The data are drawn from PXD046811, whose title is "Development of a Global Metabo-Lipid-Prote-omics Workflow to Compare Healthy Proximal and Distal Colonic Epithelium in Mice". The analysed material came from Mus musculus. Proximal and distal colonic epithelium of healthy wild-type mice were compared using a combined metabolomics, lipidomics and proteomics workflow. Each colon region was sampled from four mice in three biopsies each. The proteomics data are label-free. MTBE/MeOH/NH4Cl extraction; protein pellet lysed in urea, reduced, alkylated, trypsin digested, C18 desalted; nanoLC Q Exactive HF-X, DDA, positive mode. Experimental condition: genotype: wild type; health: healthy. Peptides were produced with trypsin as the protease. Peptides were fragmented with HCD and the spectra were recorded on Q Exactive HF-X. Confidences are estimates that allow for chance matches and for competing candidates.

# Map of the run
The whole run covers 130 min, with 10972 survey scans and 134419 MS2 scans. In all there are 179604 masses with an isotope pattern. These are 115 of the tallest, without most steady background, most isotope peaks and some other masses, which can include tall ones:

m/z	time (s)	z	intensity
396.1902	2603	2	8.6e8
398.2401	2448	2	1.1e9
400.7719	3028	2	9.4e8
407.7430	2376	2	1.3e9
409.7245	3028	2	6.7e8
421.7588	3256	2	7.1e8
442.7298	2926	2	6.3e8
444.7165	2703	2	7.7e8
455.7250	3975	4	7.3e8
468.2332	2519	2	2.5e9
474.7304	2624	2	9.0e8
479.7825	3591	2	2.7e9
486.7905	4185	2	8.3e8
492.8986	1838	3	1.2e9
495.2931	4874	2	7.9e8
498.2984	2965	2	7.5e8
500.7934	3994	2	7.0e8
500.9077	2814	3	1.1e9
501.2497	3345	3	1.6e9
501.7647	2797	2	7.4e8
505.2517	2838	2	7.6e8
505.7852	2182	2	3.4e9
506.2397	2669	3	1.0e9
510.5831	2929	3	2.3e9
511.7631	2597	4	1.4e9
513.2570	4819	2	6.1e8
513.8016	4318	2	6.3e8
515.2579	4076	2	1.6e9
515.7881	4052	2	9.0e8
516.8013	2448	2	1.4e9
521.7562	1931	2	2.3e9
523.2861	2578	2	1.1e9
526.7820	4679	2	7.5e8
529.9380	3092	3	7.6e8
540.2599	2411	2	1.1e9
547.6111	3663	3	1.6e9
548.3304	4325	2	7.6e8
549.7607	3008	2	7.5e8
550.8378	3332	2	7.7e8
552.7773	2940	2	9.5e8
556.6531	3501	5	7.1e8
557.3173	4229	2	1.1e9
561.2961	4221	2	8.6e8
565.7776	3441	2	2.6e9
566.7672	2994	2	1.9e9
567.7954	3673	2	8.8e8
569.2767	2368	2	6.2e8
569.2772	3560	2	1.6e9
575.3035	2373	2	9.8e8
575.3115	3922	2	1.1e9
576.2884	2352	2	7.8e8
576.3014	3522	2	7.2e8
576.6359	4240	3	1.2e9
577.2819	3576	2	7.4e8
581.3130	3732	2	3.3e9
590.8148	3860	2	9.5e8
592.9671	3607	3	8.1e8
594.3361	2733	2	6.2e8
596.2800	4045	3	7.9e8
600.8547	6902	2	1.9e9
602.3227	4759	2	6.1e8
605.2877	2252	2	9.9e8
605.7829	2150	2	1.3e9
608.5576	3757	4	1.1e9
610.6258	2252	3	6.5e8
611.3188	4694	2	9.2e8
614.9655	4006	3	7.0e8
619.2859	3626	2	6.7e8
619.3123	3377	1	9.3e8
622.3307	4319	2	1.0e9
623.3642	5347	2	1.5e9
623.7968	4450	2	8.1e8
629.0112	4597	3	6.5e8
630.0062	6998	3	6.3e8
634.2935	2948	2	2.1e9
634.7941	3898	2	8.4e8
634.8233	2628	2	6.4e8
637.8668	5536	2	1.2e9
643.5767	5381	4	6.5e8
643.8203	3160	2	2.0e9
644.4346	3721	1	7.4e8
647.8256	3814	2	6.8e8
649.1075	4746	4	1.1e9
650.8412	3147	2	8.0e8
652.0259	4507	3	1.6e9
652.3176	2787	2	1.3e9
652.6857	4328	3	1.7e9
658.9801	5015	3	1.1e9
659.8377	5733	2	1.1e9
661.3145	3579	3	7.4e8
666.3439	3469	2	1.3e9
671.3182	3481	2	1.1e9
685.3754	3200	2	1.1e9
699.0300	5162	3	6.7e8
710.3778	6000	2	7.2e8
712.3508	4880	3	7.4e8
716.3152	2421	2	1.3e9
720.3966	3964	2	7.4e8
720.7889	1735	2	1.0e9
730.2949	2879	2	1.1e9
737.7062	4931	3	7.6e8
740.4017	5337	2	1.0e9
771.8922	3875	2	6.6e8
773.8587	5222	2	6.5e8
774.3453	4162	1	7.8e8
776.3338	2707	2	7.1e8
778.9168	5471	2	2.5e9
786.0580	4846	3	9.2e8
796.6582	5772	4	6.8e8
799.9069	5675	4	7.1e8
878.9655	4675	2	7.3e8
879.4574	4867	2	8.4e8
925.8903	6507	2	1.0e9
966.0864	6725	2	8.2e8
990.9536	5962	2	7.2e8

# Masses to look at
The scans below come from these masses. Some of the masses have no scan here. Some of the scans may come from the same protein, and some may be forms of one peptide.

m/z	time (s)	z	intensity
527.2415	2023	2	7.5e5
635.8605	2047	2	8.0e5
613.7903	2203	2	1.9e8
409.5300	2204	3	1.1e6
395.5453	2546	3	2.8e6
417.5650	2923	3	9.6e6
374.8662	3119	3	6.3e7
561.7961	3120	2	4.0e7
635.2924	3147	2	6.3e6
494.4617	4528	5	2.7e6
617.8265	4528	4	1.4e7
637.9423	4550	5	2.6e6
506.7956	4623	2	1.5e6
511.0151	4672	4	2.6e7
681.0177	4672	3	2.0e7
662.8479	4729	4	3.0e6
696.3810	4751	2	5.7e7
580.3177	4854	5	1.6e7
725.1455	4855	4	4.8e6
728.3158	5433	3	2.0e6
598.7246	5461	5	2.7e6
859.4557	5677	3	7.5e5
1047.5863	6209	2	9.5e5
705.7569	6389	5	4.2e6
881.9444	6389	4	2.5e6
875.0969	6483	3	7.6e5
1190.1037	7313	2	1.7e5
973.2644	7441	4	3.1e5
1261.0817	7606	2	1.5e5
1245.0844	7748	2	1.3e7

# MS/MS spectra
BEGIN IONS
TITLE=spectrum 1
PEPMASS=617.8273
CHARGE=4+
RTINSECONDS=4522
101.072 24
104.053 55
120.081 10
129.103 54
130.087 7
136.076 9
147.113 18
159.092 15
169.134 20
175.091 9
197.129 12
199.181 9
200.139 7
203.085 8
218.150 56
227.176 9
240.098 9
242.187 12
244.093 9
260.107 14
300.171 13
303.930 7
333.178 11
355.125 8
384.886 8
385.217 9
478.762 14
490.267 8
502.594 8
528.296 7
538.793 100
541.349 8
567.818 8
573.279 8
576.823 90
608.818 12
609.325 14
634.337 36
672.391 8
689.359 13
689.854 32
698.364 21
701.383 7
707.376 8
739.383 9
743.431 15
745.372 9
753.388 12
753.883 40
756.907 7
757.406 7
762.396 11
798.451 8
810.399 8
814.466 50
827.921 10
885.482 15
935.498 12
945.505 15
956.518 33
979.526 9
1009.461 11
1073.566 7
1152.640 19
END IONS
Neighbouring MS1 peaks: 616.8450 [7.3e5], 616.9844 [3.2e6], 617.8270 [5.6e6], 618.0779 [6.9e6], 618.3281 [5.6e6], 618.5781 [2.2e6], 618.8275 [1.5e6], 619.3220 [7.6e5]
Candidate peptides: {"LKLWMAAMQQDPVASSHKIDAK": 0.99}
Source protein: Glutathione S-transferase omega-1 (Gsto1, O09131)
Interpreted peaks:
ion	m/z
y11^2	576.82
y2	218.15
imm(M)	104.05
y1-H2O	129.10
b7	814.47
y14-NH3^2	753.88
y12^2	634.34
y9	956.52
y13-NH3^2	689.85
imm(Q)	101.07
y13^2	698.36
b3-H2O^2	169.13
y11	1152.64
y1	147.11
b8	945.51
y8	885.48
b6	743.43
imm(W)	159.09
y9^2	478.76
internal-MQ	260.11
y13-H2O^2	689.36
internal-LW	300.17
y14-H2O^2	753.39
b2	242.19
internal-PV	197.13
y14^2	762.40
y3	333.18
y15^2	827.92
internal-QD	244.09
internal-MA-CO	175.09
y11^3+i	385.22
b5	672.39
internal-MA	203.09
b4	541.35
y11-H2O^2	567.82
y7	798.45
y11^3	384.89
y1-NH3	130.09
b9	1073.57
y10^2	528.30
y2-H2O	200.14

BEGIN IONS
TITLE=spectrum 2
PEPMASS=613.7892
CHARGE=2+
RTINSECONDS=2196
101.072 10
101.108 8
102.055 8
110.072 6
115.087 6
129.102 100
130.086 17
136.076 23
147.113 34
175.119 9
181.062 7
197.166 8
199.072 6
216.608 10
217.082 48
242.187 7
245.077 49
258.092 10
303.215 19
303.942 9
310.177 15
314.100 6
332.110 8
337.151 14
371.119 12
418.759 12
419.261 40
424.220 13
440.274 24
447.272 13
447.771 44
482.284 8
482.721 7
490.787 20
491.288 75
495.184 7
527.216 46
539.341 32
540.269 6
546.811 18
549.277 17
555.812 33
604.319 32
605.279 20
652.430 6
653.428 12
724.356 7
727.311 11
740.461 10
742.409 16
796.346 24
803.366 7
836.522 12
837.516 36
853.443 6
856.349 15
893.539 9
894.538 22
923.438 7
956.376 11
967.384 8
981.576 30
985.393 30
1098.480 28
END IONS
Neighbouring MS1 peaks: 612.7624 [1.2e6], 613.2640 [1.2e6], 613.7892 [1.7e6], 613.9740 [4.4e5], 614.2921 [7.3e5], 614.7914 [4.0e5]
Candidate peptides: {"KLEEGMDNYK": 0.99}
Source protein: Glutathione S-transferase omega-1 (Gsto1, O09131)
Interpreted peaks:
ion	m/z
y1-H2O	129.10
y1	147.11
y8	985.39
y9	1098.48
imm(Y)	136.08
parent-NH3^2	605.28
y1-NH3	130.09
y2	310.18
y7	856.35
y3	424.22
y6	727.31
y8-H2O	967.38
a1	101.11
imm(E)	102.06
b2	242.19
b7	803.37
b5-NH3	540.27

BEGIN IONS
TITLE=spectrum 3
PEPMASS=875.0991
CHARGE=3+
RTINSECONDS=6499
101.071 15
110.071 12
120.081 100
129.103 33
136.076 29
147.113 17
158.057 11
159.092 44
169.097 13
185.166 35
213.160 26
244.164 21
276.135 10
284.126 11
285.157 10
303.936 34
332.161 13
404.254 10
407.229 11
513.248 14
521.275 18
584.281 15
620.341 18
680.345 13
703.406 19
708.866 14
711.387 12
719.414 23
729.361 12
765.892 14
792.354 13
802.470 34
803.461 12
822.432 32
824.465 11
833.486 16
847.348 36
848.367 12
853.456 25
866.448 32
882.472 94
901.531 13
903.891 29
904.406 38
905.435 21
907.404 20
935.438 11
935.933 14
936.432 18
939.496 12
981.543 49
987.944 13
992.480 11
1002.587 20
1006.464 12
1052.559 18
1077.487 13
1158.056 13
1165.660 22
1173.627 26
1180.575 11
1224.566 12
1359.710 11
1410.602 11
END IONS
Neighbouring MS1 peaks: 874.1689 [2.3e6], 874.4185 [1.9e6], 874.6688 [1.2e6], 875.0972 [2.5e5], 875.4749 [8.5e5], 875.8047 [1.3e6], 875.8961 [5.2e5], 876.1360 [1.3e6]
Candidate peptides: {"SVFHFMGTSTFSEYTVVADISVAK": 0.90}
Source protein: Alcohol dehydrogenase class-3 (Adh5, P28474)
Interpreted peaks:
ion	m/z
imm(F)	120.08
y8	802.47
y1-H2O	129.10
imm(Y)	136.08
y11	1165.66
b8	907.40
y10	1002.59
y7	703.41
y1	147.11
b10-H2O	1077.49
b2-H2O	169.10
y9	901.53
b11-H2O	1224.57
imm(H)	110.07
y4	404.25
Probably mixed in: LVEGILHAPDAGWGNLVYVVNYPK (3+, m/z 875.47): b2 213.16, y2 244.16, y3 407.23, y4 521.28, y5 620.34, y6 719.41, b8 833.49, y7 882.47, y8 981.54, b12 1173.63, b13 1359.71

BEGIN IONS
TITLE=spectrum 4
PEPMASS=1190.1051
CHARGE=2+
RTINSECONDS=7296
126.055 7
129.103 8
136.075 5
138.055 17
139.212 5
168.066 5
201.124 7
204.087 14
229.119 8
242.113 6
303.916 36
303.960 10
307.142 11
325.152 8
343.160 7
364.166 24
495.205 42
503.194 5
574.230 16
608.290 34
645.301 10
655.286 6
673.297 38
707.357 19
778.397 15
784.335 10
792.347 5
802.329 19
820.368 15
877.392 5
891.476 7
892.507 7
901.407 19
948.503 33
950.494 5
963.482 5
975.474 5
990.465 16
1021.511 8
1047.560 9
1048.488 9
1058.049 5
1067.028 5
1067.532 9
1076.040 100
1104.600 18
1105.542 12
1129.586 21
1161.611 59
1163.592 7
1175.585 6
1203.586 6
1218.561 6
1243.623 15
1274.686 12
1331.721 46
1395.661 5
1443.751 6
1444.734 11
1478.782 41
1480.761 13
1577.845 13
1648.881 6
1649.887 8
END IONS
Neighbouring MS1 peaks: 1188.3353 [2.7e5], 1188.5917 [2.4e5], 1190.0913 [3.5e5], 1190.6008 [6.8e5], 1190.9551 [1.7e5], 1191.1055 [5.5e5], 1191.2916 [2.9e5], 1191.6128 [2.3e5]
Candidate peptides: {"VEPGSTC[Carbamidomethyl]AVFGLGGVGLAVIMGC[Carbamidomethyl]K": 0.90}
Source protein: Alcohol dehydrogenase class-3 (Adh5, P28474)
Interpreted peaks:
ion	m/z
y22^2	1076.04
y12	1161.61
y14	1331.72
y4	495.21
y15	1478.78
y5	608.29
y9	948.50
y3	364.17
y6	707.36
b8	802.33
b9	901.41
y11	1104.60
internal-PGSTC[Carbamidomethyl]A	574.23
y7	778.40
y16	1577.85
y13	1274.69
y2	307.14
b8-H2O	784.34
y22-NH3^2	1067.53
y10	1047.56
b10	1048.49
y17+i	1649.89
b2	229.12
y1-H2O	129.10
a2	201.12
y8	891.48
internal-PGST	343.16
internal-PGS	242.11
y17	1648.88
b12	1218.56
y22-H2O^2	1067.03
internal-PGSTC[Carbamidomethyl]	503.19

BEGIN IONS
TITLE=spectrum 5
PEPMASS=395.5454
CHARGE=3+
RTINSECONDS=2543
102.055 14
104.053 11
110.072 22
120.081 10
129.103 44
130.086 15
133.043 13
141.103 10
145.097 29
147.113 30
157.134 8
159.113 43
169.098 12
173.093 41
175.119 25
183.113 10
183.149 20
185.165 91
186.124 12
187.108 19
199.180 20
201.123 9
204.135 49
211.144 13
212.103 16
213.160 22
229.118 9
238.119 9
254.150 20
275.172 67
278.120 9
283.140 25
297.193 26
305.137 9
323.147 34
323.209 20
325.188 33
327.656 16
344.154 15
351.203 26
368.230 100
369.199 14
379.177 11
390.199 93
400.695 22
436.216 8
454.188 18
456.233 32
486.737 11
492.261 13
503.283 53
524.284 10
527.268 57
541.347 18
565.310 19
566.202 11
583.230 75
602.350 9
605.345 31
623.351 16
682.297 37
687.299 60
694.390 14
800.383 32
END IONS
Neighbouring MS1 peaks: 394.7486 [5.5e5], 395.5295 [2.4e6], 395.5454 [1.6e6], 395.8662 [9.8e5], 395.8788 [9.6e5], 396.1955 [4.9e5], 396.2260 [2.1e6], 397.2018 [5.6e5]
Candidate peptides: {"LVTALC[Carbamidomethyl]ASGHR": 0.99}
Source protein: Thymidylate kinase (Dtymk, P97930)
Interpreted peaks:
ion	m/z
a2	185.17
y6	687.30
y5	527.27
y4	456.23
y7	800.38
y1	175.12
y7^2	400.70
b2	213.16
imm(H)	110.07
y6^2	344.15
y3	369.20
imm(C(cam))	133.04
y9^2	486.74
y8^2	436.22
Probably mixed in: ANHMEVLDAGK (3+, m/z 395.53): y1 147.11, y2 204.14, y3 275.17, b3 323.15, y4 390.20, b4 454.19, y5 503.28, b5 583.23, y6 602.35, b6 682.30

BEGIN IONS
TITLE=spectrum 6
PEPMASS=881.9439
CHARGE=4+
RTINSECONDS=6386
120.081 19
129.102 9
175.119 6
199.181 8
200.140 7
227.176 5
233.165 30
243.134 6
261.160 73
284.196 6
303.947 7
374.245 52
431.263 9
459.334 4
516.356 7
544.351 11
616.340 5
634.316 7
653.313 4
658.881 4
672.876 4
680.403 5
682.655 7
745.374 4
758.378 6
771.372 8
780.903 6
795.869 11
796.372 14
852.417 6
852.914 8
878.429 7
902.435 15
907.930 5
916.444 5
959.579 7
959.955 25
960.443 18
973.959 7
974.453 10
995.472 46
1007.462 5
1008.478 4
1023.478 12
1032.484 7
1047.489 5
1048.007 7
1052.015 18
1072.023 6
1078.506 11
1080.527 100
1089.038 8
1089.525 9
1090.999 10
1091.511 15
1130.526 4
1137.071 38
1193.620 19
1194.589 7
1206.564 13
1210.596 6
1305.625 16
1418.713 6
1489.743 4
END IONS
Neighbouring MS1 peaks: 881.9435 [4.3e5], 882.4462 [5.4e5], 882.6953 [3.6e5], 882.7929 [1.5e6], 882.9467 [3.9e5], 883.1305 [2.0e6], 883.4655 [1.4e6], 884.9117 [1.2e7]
Candidate peptides: {"KIKVDEFVTGNLSFDQINQAFDLMHSGDSIR": 0.90}
Source protein: Alcohol dehydrogenase class-3 (Adh5, P28474)
Interpreted peaks:
ion	m/z
imm(F)	120.08
y14^2+i	796.37
y14^2	795.87
y19^2	1091.00
y17^2+i	974.45
y15^2+i	852.91
y7	771.37
y17^2	973.96
y6	634.32
y15^2	852.42
y1	175.12
b11^2	616.34
y16^2	916.44
y16-NH3^2	907.93
y18^2	1047.49
b12^2	672.88
b26^2	1489.74
y10	1130.53

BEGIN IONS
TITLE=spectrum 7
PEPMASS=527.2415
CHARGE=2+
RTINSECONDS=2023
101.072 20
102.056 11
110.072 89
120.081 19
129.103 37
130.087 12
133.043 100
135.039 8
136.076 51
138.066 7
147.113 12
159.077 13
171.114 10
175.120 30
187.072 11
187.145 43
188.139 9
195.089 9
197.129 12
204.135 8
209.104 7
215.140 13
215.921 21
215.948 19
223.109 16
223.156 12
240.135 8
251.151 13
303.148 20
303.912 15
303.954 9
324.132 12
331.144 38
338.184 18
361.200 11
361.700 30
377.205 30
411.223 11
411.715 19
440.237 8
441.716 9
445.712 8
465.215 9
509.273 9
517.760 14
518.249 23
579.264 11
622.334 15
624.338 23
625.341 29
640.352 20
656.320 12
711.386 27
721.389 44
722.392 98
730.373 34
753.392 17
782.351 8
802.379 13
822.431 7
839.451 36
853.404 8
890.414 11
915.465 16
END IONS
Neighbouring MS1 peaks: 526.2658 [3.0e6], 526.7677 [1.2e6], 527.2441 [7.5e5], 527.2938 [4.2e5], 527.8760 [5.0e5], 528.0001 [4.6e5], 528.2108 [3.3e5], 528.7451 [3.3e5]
Candidate peptides: {"EAAC[Carbamidomethyl]AQTFR": 0.90}
Source protein: Atypical kinase COQ8B, mitochondrial (Coq8b, Q566J8)
Interpreted peaks:
ion	m/z
imm(C(cam))	133.04
y1	175.12
imm(Q)	101.07
imm(F)	120.08
y5	622.33
a1	102.06
y6	782.35
y7	853.40
Probably mixed in: TLQASLHQR (2+, m/z 527.29): b2 215.14, y3 440.24, y5 640.35, y6 711.39, y7 839.45

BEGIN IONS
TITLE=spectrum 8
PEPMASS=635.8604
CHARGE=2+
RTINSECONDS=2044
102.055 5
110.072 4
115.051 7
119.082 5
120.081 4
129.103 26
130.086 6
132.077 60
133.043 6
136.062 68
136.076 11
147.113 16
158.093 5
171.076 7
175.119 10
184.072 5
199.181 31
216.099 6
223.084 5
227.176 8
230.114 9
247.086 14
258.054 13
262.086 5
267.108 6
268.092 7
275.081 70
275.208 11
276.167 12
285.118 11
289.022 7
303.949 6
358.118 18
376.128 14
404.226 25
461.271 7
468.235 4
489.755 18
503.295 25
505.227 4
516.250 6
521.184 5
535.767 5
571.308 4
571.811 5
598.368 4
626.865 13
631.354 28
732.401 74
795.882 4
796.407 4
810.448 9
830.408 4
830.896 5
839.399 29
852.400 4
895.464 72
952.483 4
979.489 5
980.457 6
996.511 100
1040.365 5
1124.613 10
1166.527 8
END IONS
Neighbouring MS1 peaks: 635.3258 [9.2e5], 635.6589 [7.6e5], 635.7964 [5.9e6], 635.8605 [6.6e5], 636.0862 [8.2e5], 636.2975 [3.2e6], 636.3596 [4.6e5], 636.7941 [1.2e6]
Candidate peptides: {"NTLIRPDGEKK": 0.95}
Source protein: Large ribosomal subunit protein uL23 (Rpl23a, P62751)
Interpreted peaks:
ion	m/z
b9	996.51
y1-H2O	129.10
b9-H2O^2	489.76
y1	147.11
y2	275.21
b10	1124.61
b7	810.45
y4	461.27
b2	216.10
y1-NH3	130.09
b9-NH3	979.49
imm(E)	102.06
b5	598.37

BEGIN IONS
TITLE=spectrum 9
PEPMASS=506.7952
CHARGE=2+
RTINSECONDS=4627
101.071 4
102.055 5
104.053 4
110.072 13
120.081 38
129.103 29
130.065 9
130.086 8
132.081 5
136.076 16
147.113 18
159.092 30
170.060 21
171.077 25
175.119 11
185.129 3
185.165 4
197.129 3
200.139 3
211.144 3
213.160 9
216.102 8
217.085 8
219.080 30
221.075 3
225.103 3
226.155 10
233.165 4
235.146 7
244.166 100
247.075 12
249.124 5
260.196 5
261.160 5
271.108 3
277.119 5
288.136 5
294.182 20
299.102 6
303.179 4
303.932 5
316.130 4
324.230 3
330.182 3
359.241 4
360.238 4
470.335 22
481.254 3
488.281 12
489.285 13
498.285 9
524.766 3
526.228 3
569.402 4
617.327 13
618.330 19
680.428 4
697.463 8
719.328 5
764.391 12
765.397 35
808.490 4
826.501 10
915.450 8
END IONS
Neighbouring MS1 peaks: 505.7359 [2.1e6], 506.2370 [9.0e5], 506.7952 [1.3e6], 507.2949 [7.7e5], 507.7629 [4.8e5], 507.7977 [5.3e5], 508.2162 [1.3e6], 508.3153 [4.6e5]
Candidate peptides: {"WEQVPLIK": 0.99}
Source protein: Thymidylate kinase (Dtymk, P97930)
Interpreted peaks:
ion	m/z
imm(W)	159.09
y1-H2O	129.10
y4	470.34
y1	147.11
y7	826.50
parent-NH3^2	498.29
y6	697.46
y1-NH3	130.09
y2	260.20
a2	288.14
imm(E)	102.06
b2	316.13
y7-H2O	808.49
imm(Q)	101.07
y5	569.40
b4-NH3	526.23
Probably mixed in: DMFEEALR (2+, m/z 505.74): y1 175.12, b2 247.08, y3 359.24, y4 488.28, y5 617.33, y6 764.39

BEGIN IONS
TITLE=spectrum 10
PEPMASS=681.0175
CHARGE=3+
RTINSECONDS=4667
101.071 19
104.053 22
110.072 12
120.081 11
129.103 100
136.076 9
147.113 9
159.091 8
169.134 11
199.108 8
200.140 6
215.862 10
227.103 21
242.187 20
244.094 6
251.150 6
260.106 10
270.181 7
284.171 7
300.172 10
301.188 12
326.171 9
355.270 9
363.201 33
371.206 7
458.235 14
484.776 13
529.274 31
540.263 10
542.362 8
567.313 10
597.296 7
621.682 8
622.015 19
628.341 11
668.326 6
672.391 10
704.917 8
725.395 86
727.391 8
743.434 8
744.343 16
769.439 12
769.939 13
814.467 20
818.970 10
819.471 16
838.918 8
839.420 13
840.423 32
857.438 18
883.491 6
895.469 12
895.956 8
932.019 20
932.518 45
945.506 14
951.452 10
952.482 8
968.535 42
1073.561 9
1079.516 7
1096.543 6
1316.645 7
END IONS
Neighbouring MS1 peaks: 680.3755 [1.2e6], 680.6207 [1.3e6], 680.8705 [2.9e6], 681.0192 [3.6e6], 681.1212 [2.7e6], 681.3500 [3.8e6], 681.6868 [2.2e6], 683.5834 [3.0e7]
Relative to scan 1, this peptide measures about 427.25 Da lighter. Recurring here: that scan's b2, b5, b6, b7, b8, b9 and y1. Shifted by that mass, divided by the ion's charge: that scan's y7 to 371.21 (y3 here), y8 to 458.24 (y4 here), y9 to 529.27 (y5 here), y11 to 725.40 (y7 here), y11^2 to 363.20 (y7^2 here).
Candidate peptides: {"LKLWMAAMQQDPVASSHK": 0.99}
Source protein: Glutathione S-transferase omega-1 (Gsto1, O09131)
Interpreted peaks:
ion	m/z
y1-H2O	129.10
y7	725.40
y7^2	363.20
y8	840.42
y5	529.27
imm(M)	104.05
b7	814.47
b2	242.19
imm(Q)	101.07
b8	945.51
y4	458.24
imm(H)	110.07
b3-H2O^2	169.13
y6	628.34
internal-LW	300.17
y9-NH3	951.45
b5	672.39
y10-NH3^2	540.26
internal-MQ	260.11
y1	147.11
b3	355.27
b9	1073.56
imm(W)	159.09
b6	743.43
y2	284.17
y10-NH3	1079.52
b11	1316.65
y3	371.21
internal-QD	244.09
y10	1096.54

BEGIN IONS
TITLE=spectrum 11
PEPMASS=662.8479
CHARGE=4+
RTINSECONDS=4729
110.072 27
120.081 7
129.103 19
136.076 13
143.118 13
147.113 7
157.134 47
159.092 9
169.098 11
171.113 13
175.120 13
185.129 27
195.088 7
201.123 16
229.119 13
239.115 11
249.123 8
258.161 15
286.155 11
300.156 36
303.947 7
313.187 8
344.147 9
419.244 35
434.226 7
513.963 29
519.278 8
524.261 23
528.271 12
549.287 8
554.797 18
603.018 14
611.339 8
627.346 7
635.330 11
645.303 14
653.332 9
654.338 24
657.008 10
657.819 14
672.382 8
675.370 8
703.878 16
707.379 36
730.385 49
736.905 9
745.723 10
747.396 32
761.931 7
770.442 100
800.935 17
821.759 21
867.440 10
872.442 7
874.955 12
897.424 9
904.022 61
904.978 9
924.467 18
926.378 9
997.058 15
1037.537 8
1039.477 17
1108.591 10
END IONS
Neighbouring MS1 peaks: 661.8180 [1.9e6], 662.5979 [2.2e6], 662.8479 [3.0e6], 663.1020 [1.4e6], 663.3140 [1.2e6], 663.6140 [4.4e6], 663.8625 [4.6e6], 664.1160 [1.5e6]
Candidate peptides: {"ALDLDPSKTN[Deamidated]VSGGAIALGHPLGGSGSR": 0.85, "ALDLDPSKTNVSGGAIALGHPLGGSGSR via the M+1 peak": 0.05}
Source protein: 3-ketoacyl-CoA thiolase, mitochondrial (Acaa2, Q8BWT1)
Interpreted peaks (best match):
ion	m/z
y8	730.39
a2	157.13
b3	300.16
y17^2	747.40
b2	185.13
imm(H)	110.07
y10	924.47
y12^2	554.80
y16^2	703.88
y1	175.12
b5	528.27
y9	867.44
y12	1108.59
internal-DLD	344.15
y15^2	675.37
internal-PSK	313.19
y13^2	611.34
y11^2	519.28
y9^2	434.23

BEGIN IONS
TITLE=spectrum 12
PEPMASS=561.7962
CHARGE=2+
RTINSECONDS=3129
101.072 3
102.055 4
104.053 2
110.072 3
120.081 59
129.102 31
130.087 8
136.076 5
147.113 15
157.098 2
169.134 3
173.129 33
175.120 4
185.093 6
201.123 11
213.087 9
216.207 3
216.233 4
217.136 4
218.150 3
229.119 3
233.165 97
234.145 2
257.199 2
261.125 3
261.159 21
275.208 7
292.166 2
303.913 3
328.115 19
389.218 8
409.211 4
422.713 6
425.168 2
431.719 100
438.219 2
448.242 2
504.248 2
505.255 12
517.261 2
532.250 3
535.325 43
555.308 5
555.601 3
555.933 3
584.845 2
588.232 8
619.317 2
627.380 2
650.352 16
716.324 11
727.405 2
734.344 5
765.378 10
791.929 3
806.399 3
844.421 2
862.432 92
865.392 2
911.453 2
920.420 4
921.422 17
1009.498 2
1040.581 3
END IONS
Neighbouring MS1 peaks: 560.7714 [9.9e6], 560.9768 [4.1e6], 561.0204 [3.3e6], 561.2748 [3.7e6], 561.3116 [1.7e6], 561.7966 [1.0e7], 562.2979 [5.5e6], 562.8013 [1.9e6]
Candidate peptides: {"LFPDDPYKK": 0.99}
Source protein: Glutathione S-transferase omega-1 (Gsto1, O09131)
Interpreted peaks:
ion	m/z
y7^2	431.72
a2	233.17
y7	862.43
imm(F)	120.08
y4	535.33
y1-H2O	129.10
b2	261.16
internal-PDD	328.12
y5	650.35
y1	147.11
y8^2	505.26
internal-PDDPYK	716.32
y6	765.38
internal-PD	213.09
y1-NH3	130.09
internal-PYK	389.22
internal-PDDPY	588.23
y2	275.21
internal-PD-CO	185.09
y7-H2O^2	422.71
imm(Y)	136.08
internal-PY	261.13
internal-YK	292.17
y7-H2O	844.42
y8	1009.50
internal-PDDP	425.17
internal-DPYK	504.25
y2-H2O	257.20

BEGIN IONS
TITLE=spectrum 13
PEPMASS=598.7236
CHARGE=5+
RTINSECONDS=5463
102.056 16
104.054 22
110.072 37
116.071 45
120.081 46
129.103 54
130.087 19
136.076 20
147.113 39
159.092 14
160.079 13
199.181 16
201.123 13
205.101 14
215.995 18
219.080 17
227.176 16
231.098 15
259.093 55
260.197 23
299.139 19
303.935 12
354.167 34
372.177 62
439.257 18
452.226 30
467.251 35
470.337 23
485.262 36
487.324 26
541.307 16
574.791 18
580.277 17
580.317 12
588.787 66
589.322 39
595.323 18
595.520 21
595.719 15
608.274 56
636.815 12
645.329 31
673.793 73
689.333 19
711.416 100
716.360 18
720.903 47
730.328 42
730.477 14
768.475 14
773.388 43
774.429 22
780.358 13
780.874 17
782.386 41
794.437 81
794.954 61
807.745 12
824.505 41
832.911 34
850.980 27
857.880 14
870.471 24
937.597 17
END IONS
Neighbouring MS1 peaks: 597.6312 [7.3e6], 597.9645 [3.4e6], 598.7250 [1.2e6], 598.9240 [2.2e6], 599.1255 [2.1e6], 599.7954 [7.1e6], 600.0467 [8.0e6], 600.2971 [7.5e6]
Against scan 9, the neutral mass is about 1977.01 Da heavier. The peaks in common include scan 9's y1, y2 and y4.
Candidate peptides: {"KTELEDHSVHLLFSANRWEQVPLIK": 0.90}
Source protein: Thymidylate kinase (Dtymk, P97930)
Interpreted peaks:
ion	m/z
y13^2	794.44
b10^2	588.79
internal-ELE	372.18
y1-H2O	129.10
y12^2	720.90
imm(F)	120.08
y1	147.11
imm(H)	110.07
internal-ELE-H2O	354.17
b11^2	645.33
y14^2	850.98
y4	470.34
y2	260.20
parent-NH3^5+i	595.52
y1-NH3	130.09
parent-NH3^5	595.32
b10-NH3^2	580.28
imm(E)	102.06
parent-NH3^5+2i	595.72
imm(W)	159.09
b11-NH3^2	636.82
b20^3	807.75

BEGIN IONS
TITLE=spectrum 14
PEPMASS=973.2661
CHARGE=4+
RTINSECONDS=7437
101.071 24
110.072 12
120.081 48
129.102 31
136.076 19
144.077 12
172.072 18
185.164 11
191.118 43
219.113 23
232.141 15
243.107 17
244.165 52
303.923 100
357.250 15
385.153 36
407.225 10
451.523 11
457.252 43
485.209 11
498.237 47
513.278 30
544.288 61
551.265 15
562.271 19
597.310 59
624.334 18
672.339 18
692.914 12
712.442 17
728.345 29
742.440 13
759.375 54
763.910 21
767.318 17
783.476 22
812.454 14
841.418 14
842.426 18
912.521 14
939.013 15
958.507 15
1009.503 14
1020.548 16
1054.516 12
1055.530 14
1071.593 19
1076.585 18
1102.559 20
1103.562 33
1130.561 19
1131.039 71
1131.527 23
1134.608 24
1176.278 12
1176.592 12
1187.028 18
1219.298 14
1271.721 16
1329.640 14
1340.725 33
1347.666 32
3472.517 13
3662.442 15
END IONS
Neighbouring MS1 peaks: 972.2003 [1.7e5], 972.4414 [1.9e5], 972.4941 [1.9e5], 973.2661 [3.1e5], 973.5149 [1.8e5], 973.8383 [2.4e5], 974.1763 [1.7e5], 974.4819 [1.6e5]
Candidate peptides: {"AFQNTLSDLKLDYLDLYLVHWPQGFQAGNALLPK via the M+1 peak": 0.75, "AFQNTLSDLKLDYLDLYLVHWPQGFQ[Deamidated]AGNALLPK": 0.05}
Source protein: Aldo-keto reductase family 1 member B7 (Akr1b7, P21300)
Interpreted peaks (best match):
ion	m/z
y2	244.17
imm(F)	120.08
a2	191.12
y13	1340.73
y1-H2O	129.10
imm(Q)	101.07
b2	219.11
y8	783.48
y14^2	763.91
b5	562.27
imm(Y)	136.08
y19^2	1076.59
y7	712.44
internal-AGN	243.11
y3	357.25
b18-NH3^2	1055.53
imm(H)	110.07

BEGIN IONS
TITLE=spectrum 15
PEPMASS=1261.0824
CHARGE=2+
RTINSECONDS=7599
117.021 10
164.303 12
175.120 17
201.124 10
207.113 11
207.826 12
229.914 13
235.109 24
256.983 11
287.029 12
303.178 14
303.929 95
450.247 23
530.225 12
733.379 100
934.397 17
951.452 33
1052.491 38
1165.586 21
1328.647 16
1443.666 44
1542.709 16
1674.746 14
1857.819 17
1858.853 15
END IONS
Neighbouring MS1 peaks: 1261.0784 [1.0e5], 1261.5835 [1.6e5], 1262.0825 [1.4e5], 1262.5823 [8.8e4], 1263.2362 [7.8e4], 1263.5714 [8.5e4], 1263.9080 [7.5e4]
Candidate peptides: {"SFLGGDSPSMVDYLTW[Dioxidation]PWFQR": 0.90}
Source protein: Glutathione S-transferase omega-1 (Gsto1, O09131)
Interpreted peaks:
ion	m/z
y5	733.38
y10	1443.67
y7	1052.49
y6	951.45
b2	235.11
y3	450.25
y8	1165.59
y1	175.12
y9	1328.65
y2	303.18
internal-PSMVD	530.23
a2	207.11

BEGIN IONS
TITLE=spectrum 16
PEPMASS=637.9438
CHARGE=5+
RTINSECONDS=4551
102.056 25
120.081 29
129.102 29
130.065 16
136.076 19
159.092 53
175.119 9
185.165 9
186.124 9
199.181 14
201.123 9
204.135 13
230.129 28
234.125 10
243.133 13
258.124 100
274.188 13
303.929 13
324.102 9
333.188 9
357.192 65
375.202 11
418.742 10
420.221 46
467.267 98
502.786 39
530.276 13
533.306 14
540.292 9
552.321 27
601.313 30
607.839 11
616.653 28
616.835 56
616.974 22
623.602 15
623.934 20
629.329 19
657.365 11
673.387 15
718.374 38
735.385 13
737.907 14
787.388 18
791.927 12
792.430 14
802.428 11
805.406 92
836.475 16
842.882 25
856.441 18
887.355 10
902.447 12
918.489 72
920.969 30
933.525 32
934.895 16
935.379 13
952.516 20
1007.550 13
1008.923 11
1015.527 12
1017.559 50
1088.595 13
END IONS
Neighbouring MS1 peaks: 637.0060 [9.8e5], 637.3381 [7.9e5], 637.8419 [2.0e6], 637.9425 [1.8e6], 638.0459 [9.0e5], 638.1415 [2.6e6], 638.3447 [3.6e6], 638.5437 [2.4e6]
Candidate peptides: {"C[Carbamidomethyl]KAAVAWEAGKPLSIEEIEVAPPKAHEVR": 0.98}
Source protein: Alcohol dehydrogenase class-3 (Adh5, P28474)
Interpreted peaks:
ion	m/z
y8^2	467.27
internal-VAW	357.19
y11^2	616.84
imm(W)	159.09
y9^2	502.79
y8	933.53
b6	601.31
b17^2	920.97
y10^2	552.32
imm(E)	102.06
b16^2	856.44
b7	787.39
y7	836.48
y12^2	673.39
y13^2	737.91
b15^2+i	792.43
b5	530.28
y18^2	1007.55
y2	274.19
b14^2	735.39
b15^2	791.93
y14^2	802.43
y11-H2O^2	607.84
y7^2	418.74
y1	175.12
y4	540.29

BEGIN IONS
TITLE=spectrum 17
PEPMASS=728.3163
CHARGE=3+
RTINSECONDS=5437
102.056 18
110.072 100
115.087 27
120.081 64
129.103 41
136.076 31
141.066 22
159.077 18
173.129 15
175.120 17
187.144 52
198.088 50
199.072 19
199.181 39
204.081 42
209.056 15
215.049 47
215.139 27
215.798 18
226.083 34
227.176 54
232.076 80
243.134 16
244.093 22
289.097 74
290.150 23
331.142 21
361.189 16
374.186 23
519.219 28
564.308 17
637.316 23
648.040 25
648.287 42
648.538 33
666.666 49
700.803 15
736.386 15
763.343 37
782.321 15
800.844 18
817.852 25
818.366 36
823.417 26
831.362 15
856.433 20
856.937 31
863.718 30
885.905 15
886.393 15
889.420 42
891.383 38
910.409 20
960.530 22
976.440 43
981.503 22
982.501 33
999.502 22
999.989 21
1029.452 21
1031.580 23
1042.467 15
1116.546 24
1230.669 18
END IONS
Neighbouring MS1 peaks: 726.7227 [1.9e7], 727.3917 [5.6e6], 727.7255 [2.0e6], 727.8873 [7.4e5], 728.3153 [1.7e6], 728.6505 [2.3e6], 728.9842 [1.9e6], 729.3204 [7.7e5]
Candidate peptides: {"AC[Carbamidomethyl]GLFAASHNEDFPFHAEY": 0.99}
Source protein: aldose reductase (Akr1b10, Q8BIV6)
Interpreted peaks:
ion	m/z
imm(H)	110.07
b2	232.08
b3	289.10
imm(F)	120.08
y17^2	976.44
a2	204.08
y5-H2O	648.29
y15^2	891.38
y6	763.34
imm(Y)	136.08
y4	519.22
y14^2	817.85
internal-FAA	290.15
internal-C[Carbamidomethyl]GL	331.14
b10	1029.45
y7	910.41
imm(E)	102.06
y13^2	782.32

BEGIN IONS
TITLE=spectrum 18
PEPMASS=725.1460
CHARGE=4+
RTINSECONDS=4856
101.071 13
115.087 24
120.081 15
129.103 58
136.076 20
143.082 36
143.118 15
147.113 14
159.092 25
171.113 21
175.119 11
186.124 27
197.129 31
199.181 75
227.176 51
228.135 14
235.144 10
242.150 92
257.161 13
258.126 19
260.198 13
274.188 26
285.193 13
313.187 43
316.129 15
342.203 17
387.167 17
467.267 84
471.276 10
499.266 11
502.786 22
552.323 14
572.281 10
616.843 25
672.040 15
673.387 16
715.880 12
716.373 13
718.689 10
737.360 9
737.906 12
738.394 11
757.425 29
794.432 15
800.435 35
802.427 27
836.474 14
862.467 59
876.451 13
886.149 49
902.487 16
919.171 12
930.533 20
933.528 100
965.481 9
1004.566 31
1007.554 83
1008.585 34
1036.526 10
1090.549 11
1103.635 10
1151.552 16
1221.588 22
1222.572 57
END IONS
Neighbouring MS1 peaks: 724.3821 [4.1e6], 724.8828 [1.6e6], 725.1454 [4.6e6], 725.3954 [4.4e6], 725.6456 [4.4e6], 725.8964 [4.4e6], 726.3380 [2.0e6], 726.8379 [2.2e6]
Compared with scan 16, this peptide measures about 288.13 Da lighter. Recurring here: scan 16's y8^2, y9^2, y10^2, y11^2, y12^2, y13^2, y14^2 and y18^2. Moved by the same mass: that scan's b5 to 242.15 (b3 here), b6 to 313.19 (b4 here), b7 to 499.27 (b5 here).
Candidate peptides: {"AAVAWEAGKPLSIEEIEVAPPKAHEVR": 0.99}
Source protein: Alcohol dehydrogenase class-3 (Adh5, P28474)
Interpreted peaks:
ion	m/z
y8	933.53
b3	242.15
y8^2	467.27
y18^2	1007.55
y23^3	862.47
y24^3	886.15
b4	313.19
b2	143.08
y22^3	800.44
y9	1004.57
y21^3	757.43
y14^2	802.43
internal-GK	186.12
y2	274.19
y11^2	616.84
imm(W)	159.09
a2	115.09
y9^2	502.79
internal-AV	171.11
internal-AW	258.13
internal-AWE	387.17
internal-IEV	342.20
y16^2	902.49
y12^2	673.39
internal-AV-CO	143.12
internal-WE	316.13
y18^3	672.04
y7	836.47
y10^2	552.32
a4	285.19
y2-NH3	257.16
y25^3	919.17
y13^2	737.91
y1	175.12
b5	499.27
y10	1103.64
a5	471.28

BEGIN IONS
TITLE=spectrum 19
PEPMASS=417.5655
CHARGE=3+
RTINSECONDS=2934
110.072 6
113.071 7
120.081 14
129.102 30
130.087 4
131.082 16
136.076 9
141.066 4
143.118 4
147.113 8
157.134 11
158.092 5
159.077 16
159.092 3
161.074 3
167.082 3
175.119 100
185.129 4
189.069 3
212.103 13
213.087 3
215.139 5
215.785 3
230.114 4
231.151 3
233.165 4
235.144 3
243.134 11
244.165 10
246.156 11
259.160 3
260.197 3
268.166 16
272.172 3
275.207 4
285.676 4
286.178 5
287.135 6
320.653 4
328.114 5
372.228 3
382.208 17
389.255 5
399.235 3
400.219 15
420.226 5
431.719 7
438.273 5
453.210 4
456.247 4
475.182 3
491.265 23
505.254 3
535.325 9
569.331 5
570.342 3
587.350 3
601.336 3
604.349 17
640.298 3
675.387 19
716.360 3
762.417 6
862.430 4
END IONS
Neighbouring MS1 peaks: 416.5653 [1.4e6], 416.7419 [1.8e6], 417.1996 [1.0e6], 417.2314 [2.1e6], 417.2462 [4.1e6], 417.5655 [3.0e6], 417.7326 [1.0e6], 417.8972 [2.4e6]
Relative to scan 12, the neutral mass is about 128.10 Da heavier. Recurring here: that scan's y1, y2, y4, y7, y7^2 and y8^2. Shifted by that mass: that scan's b2 to 389.26 (b3 here).
Candidate peptides: {"KLFPDDPYKK": 0.99}
Source protein: Glutathione S-transferase omega-1 (Gsto1, O09131)
Interpreted peaks:
ion	m/z
y1-H2O	129.10
y4^2	268.17
imm(F)	120.08
y4	535.33
imm(Y)	136.08
y1	147.11
y7^2	431.72
y3	438.27
b3	389.26
y1-NH3	130.09
y7	862.43
y2	275.21
b3-NH3	372.23
y8^2	505.25
b5	601.34
b4-NH3^2	235.14
b6	716.36

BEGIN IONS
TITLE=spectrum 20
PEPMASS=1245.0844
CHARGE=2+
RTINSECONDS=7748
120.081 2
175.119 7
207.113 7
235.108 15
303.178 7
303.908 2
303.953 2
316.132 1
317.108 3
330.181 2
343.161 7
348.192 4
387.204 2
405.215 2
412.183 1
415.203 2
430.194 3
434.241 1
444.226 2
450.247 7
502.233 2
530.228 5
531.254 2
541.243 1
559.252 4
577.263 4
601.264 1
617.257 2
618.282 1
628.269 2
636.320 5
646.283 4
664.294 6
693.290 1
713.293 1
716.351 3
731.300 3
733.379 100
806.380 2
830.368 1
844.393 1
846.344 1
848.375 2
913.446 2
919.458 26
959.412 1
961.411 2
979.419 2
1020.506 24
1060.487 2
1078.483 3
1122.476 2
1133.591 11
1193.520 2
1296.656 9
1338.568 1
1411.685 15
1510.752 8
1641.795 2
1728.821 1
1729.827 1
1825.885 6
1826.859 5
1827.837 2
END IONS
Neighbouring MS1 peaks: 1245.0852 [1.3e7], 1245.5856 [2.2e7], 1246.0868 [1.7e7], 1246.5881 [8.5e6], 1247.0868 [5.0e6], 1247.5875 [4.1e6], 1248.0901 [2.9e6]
Against scan 15, the neutral mass is about 32.00 Da lighter. The peaks in common include that scan's b2, y1, y2, y3 and y5. Shifted by that mass: that scan's y6 to 919.46, y7 to 1020.51, y8 to 1133.59, y9 to 1296.66, y10 to 1411.69.
Candidate peptides: {"SFLGGDSPSMVDYLTWPWFQR": 0.99}
Source protein: Glutathione S-transferase omega-1 (Gsto1, O09131)
Interpreted peaks:
ion	m/z
y5	733.38
y6	919.46
y7	1020.51
y10	1411.69
b2	235.11
y8	1133.59
y9	1296.66
y11	1510.75
internal-LGGD	343.16
y3	450.25
a2	207.11
y1	175.12
y2	303.18
y14	1825.89
b7	664.29
y4	636.32
internal-PSMVD	530.23
b7-H2O	646.28
b3	348.19
b6	577.26
b6-H2O	559.25
internal-GGDS	317.11
y5-NH3	716.35
b11	1078.48
y14^2	913.45
b10-H2O	961.41
internal-PSMV	415.20
y12	1641.80
imm(F)	120.08
b3-H2O	330.18
b4	405.22
b11-H2O	1060.49
b12	1193.52
b10	979.42
b9	848.38
b4-H2O	387.20
b5-H2O	444.23
b9-H2O	830.37
y13+i	1729.83
internal-PSM	316.13
internal-PSMVDY	693.29
y13	1728.82
b13-H2O	1338.57

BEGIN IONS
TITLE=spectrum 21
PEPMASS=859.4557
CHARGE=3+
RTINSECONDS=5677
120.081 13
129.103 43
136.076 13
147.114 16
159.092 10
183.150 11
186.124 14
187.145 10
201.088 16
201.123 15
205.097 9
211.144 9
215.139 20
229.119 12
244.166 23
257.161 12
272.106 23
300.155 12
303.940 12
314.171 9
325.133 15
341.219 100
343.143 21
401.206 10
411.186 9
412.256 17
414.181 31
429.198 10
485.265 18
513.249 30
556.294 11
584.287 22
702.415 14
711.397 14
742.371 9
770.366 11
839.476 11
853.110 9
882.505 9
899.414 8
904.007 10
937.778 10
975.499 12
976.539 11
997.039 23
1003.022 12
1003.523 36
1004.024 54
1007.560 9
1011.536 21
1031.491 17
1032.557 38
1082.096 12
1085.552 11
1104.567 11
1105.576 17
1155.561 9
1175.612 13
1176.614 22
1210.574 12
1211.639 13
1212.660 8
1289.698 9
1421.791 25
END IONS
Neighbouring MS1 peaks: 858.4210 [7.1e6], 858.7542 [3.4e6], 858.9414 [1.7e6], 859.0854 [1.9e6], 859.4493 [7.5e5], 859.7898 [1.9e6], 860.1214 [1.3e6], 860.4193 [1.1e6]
Candidate peptides: {"C[Pyro-carbamidomethyl]KAAVAWEAGKPLSIEEIEVAPPK": 0.75}
Source protein: Alcohol dehydrogenase class-3 (Adh5, P28474), if the peptide is right
Interpreted peaks:
ion	m/z
y3	341.22
y1-H2O	129.10
y19^2	1032.56
b4	414.18
b5	513.25
y13	1421.79
b2	272.11
y2	244.17
y18^2	997.04
b6	584.29
y9	1011.54
b3	343.14
internal-IEEI	485.27
y4	412.26
y1	147.11
internal-EA	201.09
b3-H2O	325.13
internal-LS	201.12
internal-GK	186.12
y13^2	711.40
y20^2	1082.10
internal-EV	229.12
internal-AGK	257.16
internal-EVA	300.16
a6	556.29
b7	770.37
internal-PL-CO	183.15
y16^2	839.48
imm(W)	159.09
b11	1155.56
a7	742.37
internal-PL	211.14
b8	899.41

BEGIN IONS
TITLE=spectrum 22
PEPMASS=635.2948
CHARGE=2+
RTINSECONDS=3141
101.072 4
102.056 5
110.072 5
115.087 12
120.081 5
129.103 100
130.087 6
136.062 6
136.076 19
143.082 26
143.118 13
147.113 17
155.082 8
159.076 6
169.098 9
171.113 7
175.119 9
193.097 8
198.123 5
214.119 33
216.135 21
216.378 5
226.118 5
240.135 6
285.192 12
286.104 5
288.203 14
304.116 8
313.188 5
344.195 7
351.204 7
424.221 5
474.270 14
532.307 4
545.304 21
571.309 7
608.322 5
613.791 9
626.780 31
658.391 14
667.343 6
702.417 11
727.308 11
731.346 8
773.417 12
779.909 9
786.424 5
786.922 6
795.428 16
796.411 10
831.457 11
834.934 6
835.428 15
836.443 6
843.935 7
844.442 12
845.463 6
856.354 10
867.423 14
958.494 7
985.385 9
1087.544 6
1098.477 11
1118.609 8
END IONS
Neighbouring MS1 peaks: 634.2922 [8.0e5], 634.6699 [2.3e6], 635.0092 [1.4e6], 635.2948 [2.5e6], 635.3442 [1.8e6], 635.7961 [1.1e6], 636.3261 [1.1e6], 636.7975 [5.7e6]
Compared with scan 2, this peptide measures about 43.01 Da heavier. Shared peaks include scan 2's y1, y3, y6, y7, y8 and y9. Moved by the same mass: scan 2's b2 to 285.19.
Candidate peptides: {"K[Carbamyl]LEEGMDNYK": 0.80, "[Carbamyl]-KLEEGMDNYK": 0.10}
Source protein: Glutathione S-transferase omega-1 (Gsto1, O09131)
Interpreted peaks (best match):
ion	m/z
y1-H2O	129.10
parent-NH3^2	626.78
imm(Y)	136.08
y1	147.11
b2	285.19
y6	727.31
y9	1098.48
y7	856.35
y8	985.39
b6	731.35
y1-NH3	130.09
imm(E)	102.06
y3	424.22

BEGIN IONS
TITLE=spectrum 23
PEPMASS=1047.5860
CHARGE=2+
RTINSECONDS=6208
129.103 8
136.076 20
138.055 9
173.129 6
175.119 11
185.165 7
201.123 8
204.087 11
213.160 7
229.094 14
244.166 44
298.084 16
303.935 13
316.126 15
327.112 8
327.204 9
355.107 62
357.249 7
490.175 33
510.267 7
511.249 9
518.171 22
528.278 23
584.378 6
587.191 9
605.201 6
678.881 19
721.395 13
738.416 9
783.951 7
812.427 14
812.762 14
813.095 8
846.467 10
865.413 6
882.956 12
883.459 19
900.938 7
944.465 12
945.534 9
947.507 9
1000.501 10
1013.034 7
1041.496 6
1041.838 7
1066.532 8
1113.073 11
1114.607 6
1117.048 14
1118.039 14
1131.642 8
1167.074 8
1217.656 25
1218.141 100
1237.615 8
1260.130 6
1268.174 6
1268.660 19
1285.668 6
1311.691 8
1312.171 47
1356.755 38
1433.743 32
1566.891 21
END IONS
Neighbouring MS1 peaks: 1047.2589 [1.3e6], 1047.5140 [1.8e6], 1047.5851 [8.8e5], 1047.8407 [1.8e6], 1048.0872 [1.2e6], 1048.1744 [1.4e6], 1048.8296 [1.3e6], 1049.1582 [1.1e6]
Candidate peptides: {"LVNNSPLPQSVVFDVQIPK": 0.99}
Source protein: Inter-alpha-trypsin inhibitor heavy chain H2 (Itih2, Q61703)
Interpreted peaks:
ion	m/z
y2	244.17
y12	1356.76
b5	528.28
y14	1566.89
y12^2	678.88
internal-NNS	316.13
b7-NH3	721.40
y7	846.47
y8	945.53
b7	738.42
b5-NH3	511.25
b3	327.20
y1-H2O	129.10
y10	1131.64
b5-H2O	510.27
b2	213.16
a2	185.17
y3	357.25
y14^2	783.95
y5	584.38
y10-NH3	1114.61

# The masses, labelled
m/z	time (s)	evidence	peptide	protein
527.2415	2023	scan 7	EAAC[Carbamidomethyl]AQTFR	Coq8b
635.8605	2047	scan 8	NTLIRPDGEKK	Rpl23a
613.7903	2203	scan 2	KLEEGMDNYK	Gsto1
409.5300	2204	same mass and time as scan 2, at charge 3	KLEEGMDNYK	Gsto1
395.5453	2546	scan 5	LVTALC[Carbamidomethyl]ASGHR	Dtymk
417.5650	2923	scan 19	KLFPDDPYKK	Gsto1
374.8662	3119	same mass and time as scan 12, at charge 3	LFPDDPYKK	Gsto1
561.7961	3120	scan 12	LFPDDPYKK	Gsto1
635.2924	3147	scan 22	K[Carbamyl]LEEGMDNYK (site uncertain)	Gsto1
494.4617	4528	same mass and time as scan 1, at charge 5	LKLWMAAMQQDPVASSHKIDAK	Gsto1
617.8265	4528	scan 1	LKLWMAAMQQDPVASSHKIDAK	Gsto1
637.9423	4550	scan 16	C[Carbamidomethyl]KAAVAWEAGKPLSIEEIEVAPPKAHEVR	Adh5
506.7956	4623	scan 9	WEQVPLIK	Dtymk
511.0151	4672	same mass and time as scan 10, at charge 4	LKLWMAAMQQDPVASSHK	Gsto1
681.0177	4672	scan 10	LKLWMAAMQQDPVASSHK	Gsto1
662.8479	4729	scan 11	ALDLDPSKTN[Deamidated]VSGGAIALGHPLGGSGSR	Acaa2
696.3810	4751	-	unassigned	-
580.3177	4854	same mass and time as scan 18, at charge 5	AAVAWEAGKPLSIEEIEVAPPKAHEVR	Adh5
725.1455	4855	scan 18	AAVAWEAGKPLSIEEIEVAPPKAHEVR	Adh5
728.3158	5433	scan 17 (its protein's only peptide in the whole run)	AC[Carbamidomethyl]GLFAASHNEDFPFHAEY	Akr1b10 (rests on one peptide)
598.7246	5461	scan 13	KTELEDHSVHLLFSANRWEQVPLIK	Dtymk
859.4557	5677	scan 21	C[Pyro-carbamidomethyl]KAAVAWEAGKPLSIEEIEVAPPK (uncertain)	Adh5, if the peptide is right
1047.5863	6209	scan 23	LVNNSPLPQSVVFDVQIPK	Itih2
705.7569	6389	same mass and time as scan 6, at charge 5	KIKVDEFVTGNLSFDQINQAFDLMHSGDSIR	Adh5
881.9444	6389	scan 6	KIKVDEFVTGNLSFDQINQAFDLMHSGDSIR	Adh5
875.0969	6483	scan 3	SVFHFMGTSTFSEYTVVADISVAK	Adh5
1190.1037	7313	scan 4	VEPGSTC[Carbamidomethyl]AVFGLGGVGLAVIMGC[Carbamidomethyl]K	Adh5
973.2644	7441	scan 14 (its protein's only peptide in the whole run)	AFQNTLSDLKLDYLDLYLVHWPQGFQAGNALLPK via the M+1 peak (uncertain)	Akr1b7 (rests on one peptide)
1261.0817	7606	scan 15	SFLGGDSPSMVDYLTW[Dioxidation]PWFQR	Gsto1
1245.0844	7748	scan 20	SFLGGDSPSMVDYLTWPWFQR	Gsto1

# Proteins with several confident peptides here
- Scans 1, 2, 10, 12, 15, 19, 20 and 22: 6 peptides of Glutathione S-transferase omega-1 (Gsto1, O09131). These scans cover residues 101-110, 152-182 and 198-219 of its 240 residues.
- Scans 3, 4, 6, 16 and 18: 5 peptides of Alcohol dehydrogenase class-3 (Adh5, P28474). These scans cover residues 8-36, 136-159, 189-212 and 339-369 of its 374 residues. Scan 21 may belong here too.
- Scans 5, 9 and 13: 3 peptides of Thymidylate kinase (Dtymk, P97930). These scans cover residues 26-36 and 60-84 of its 212 residues.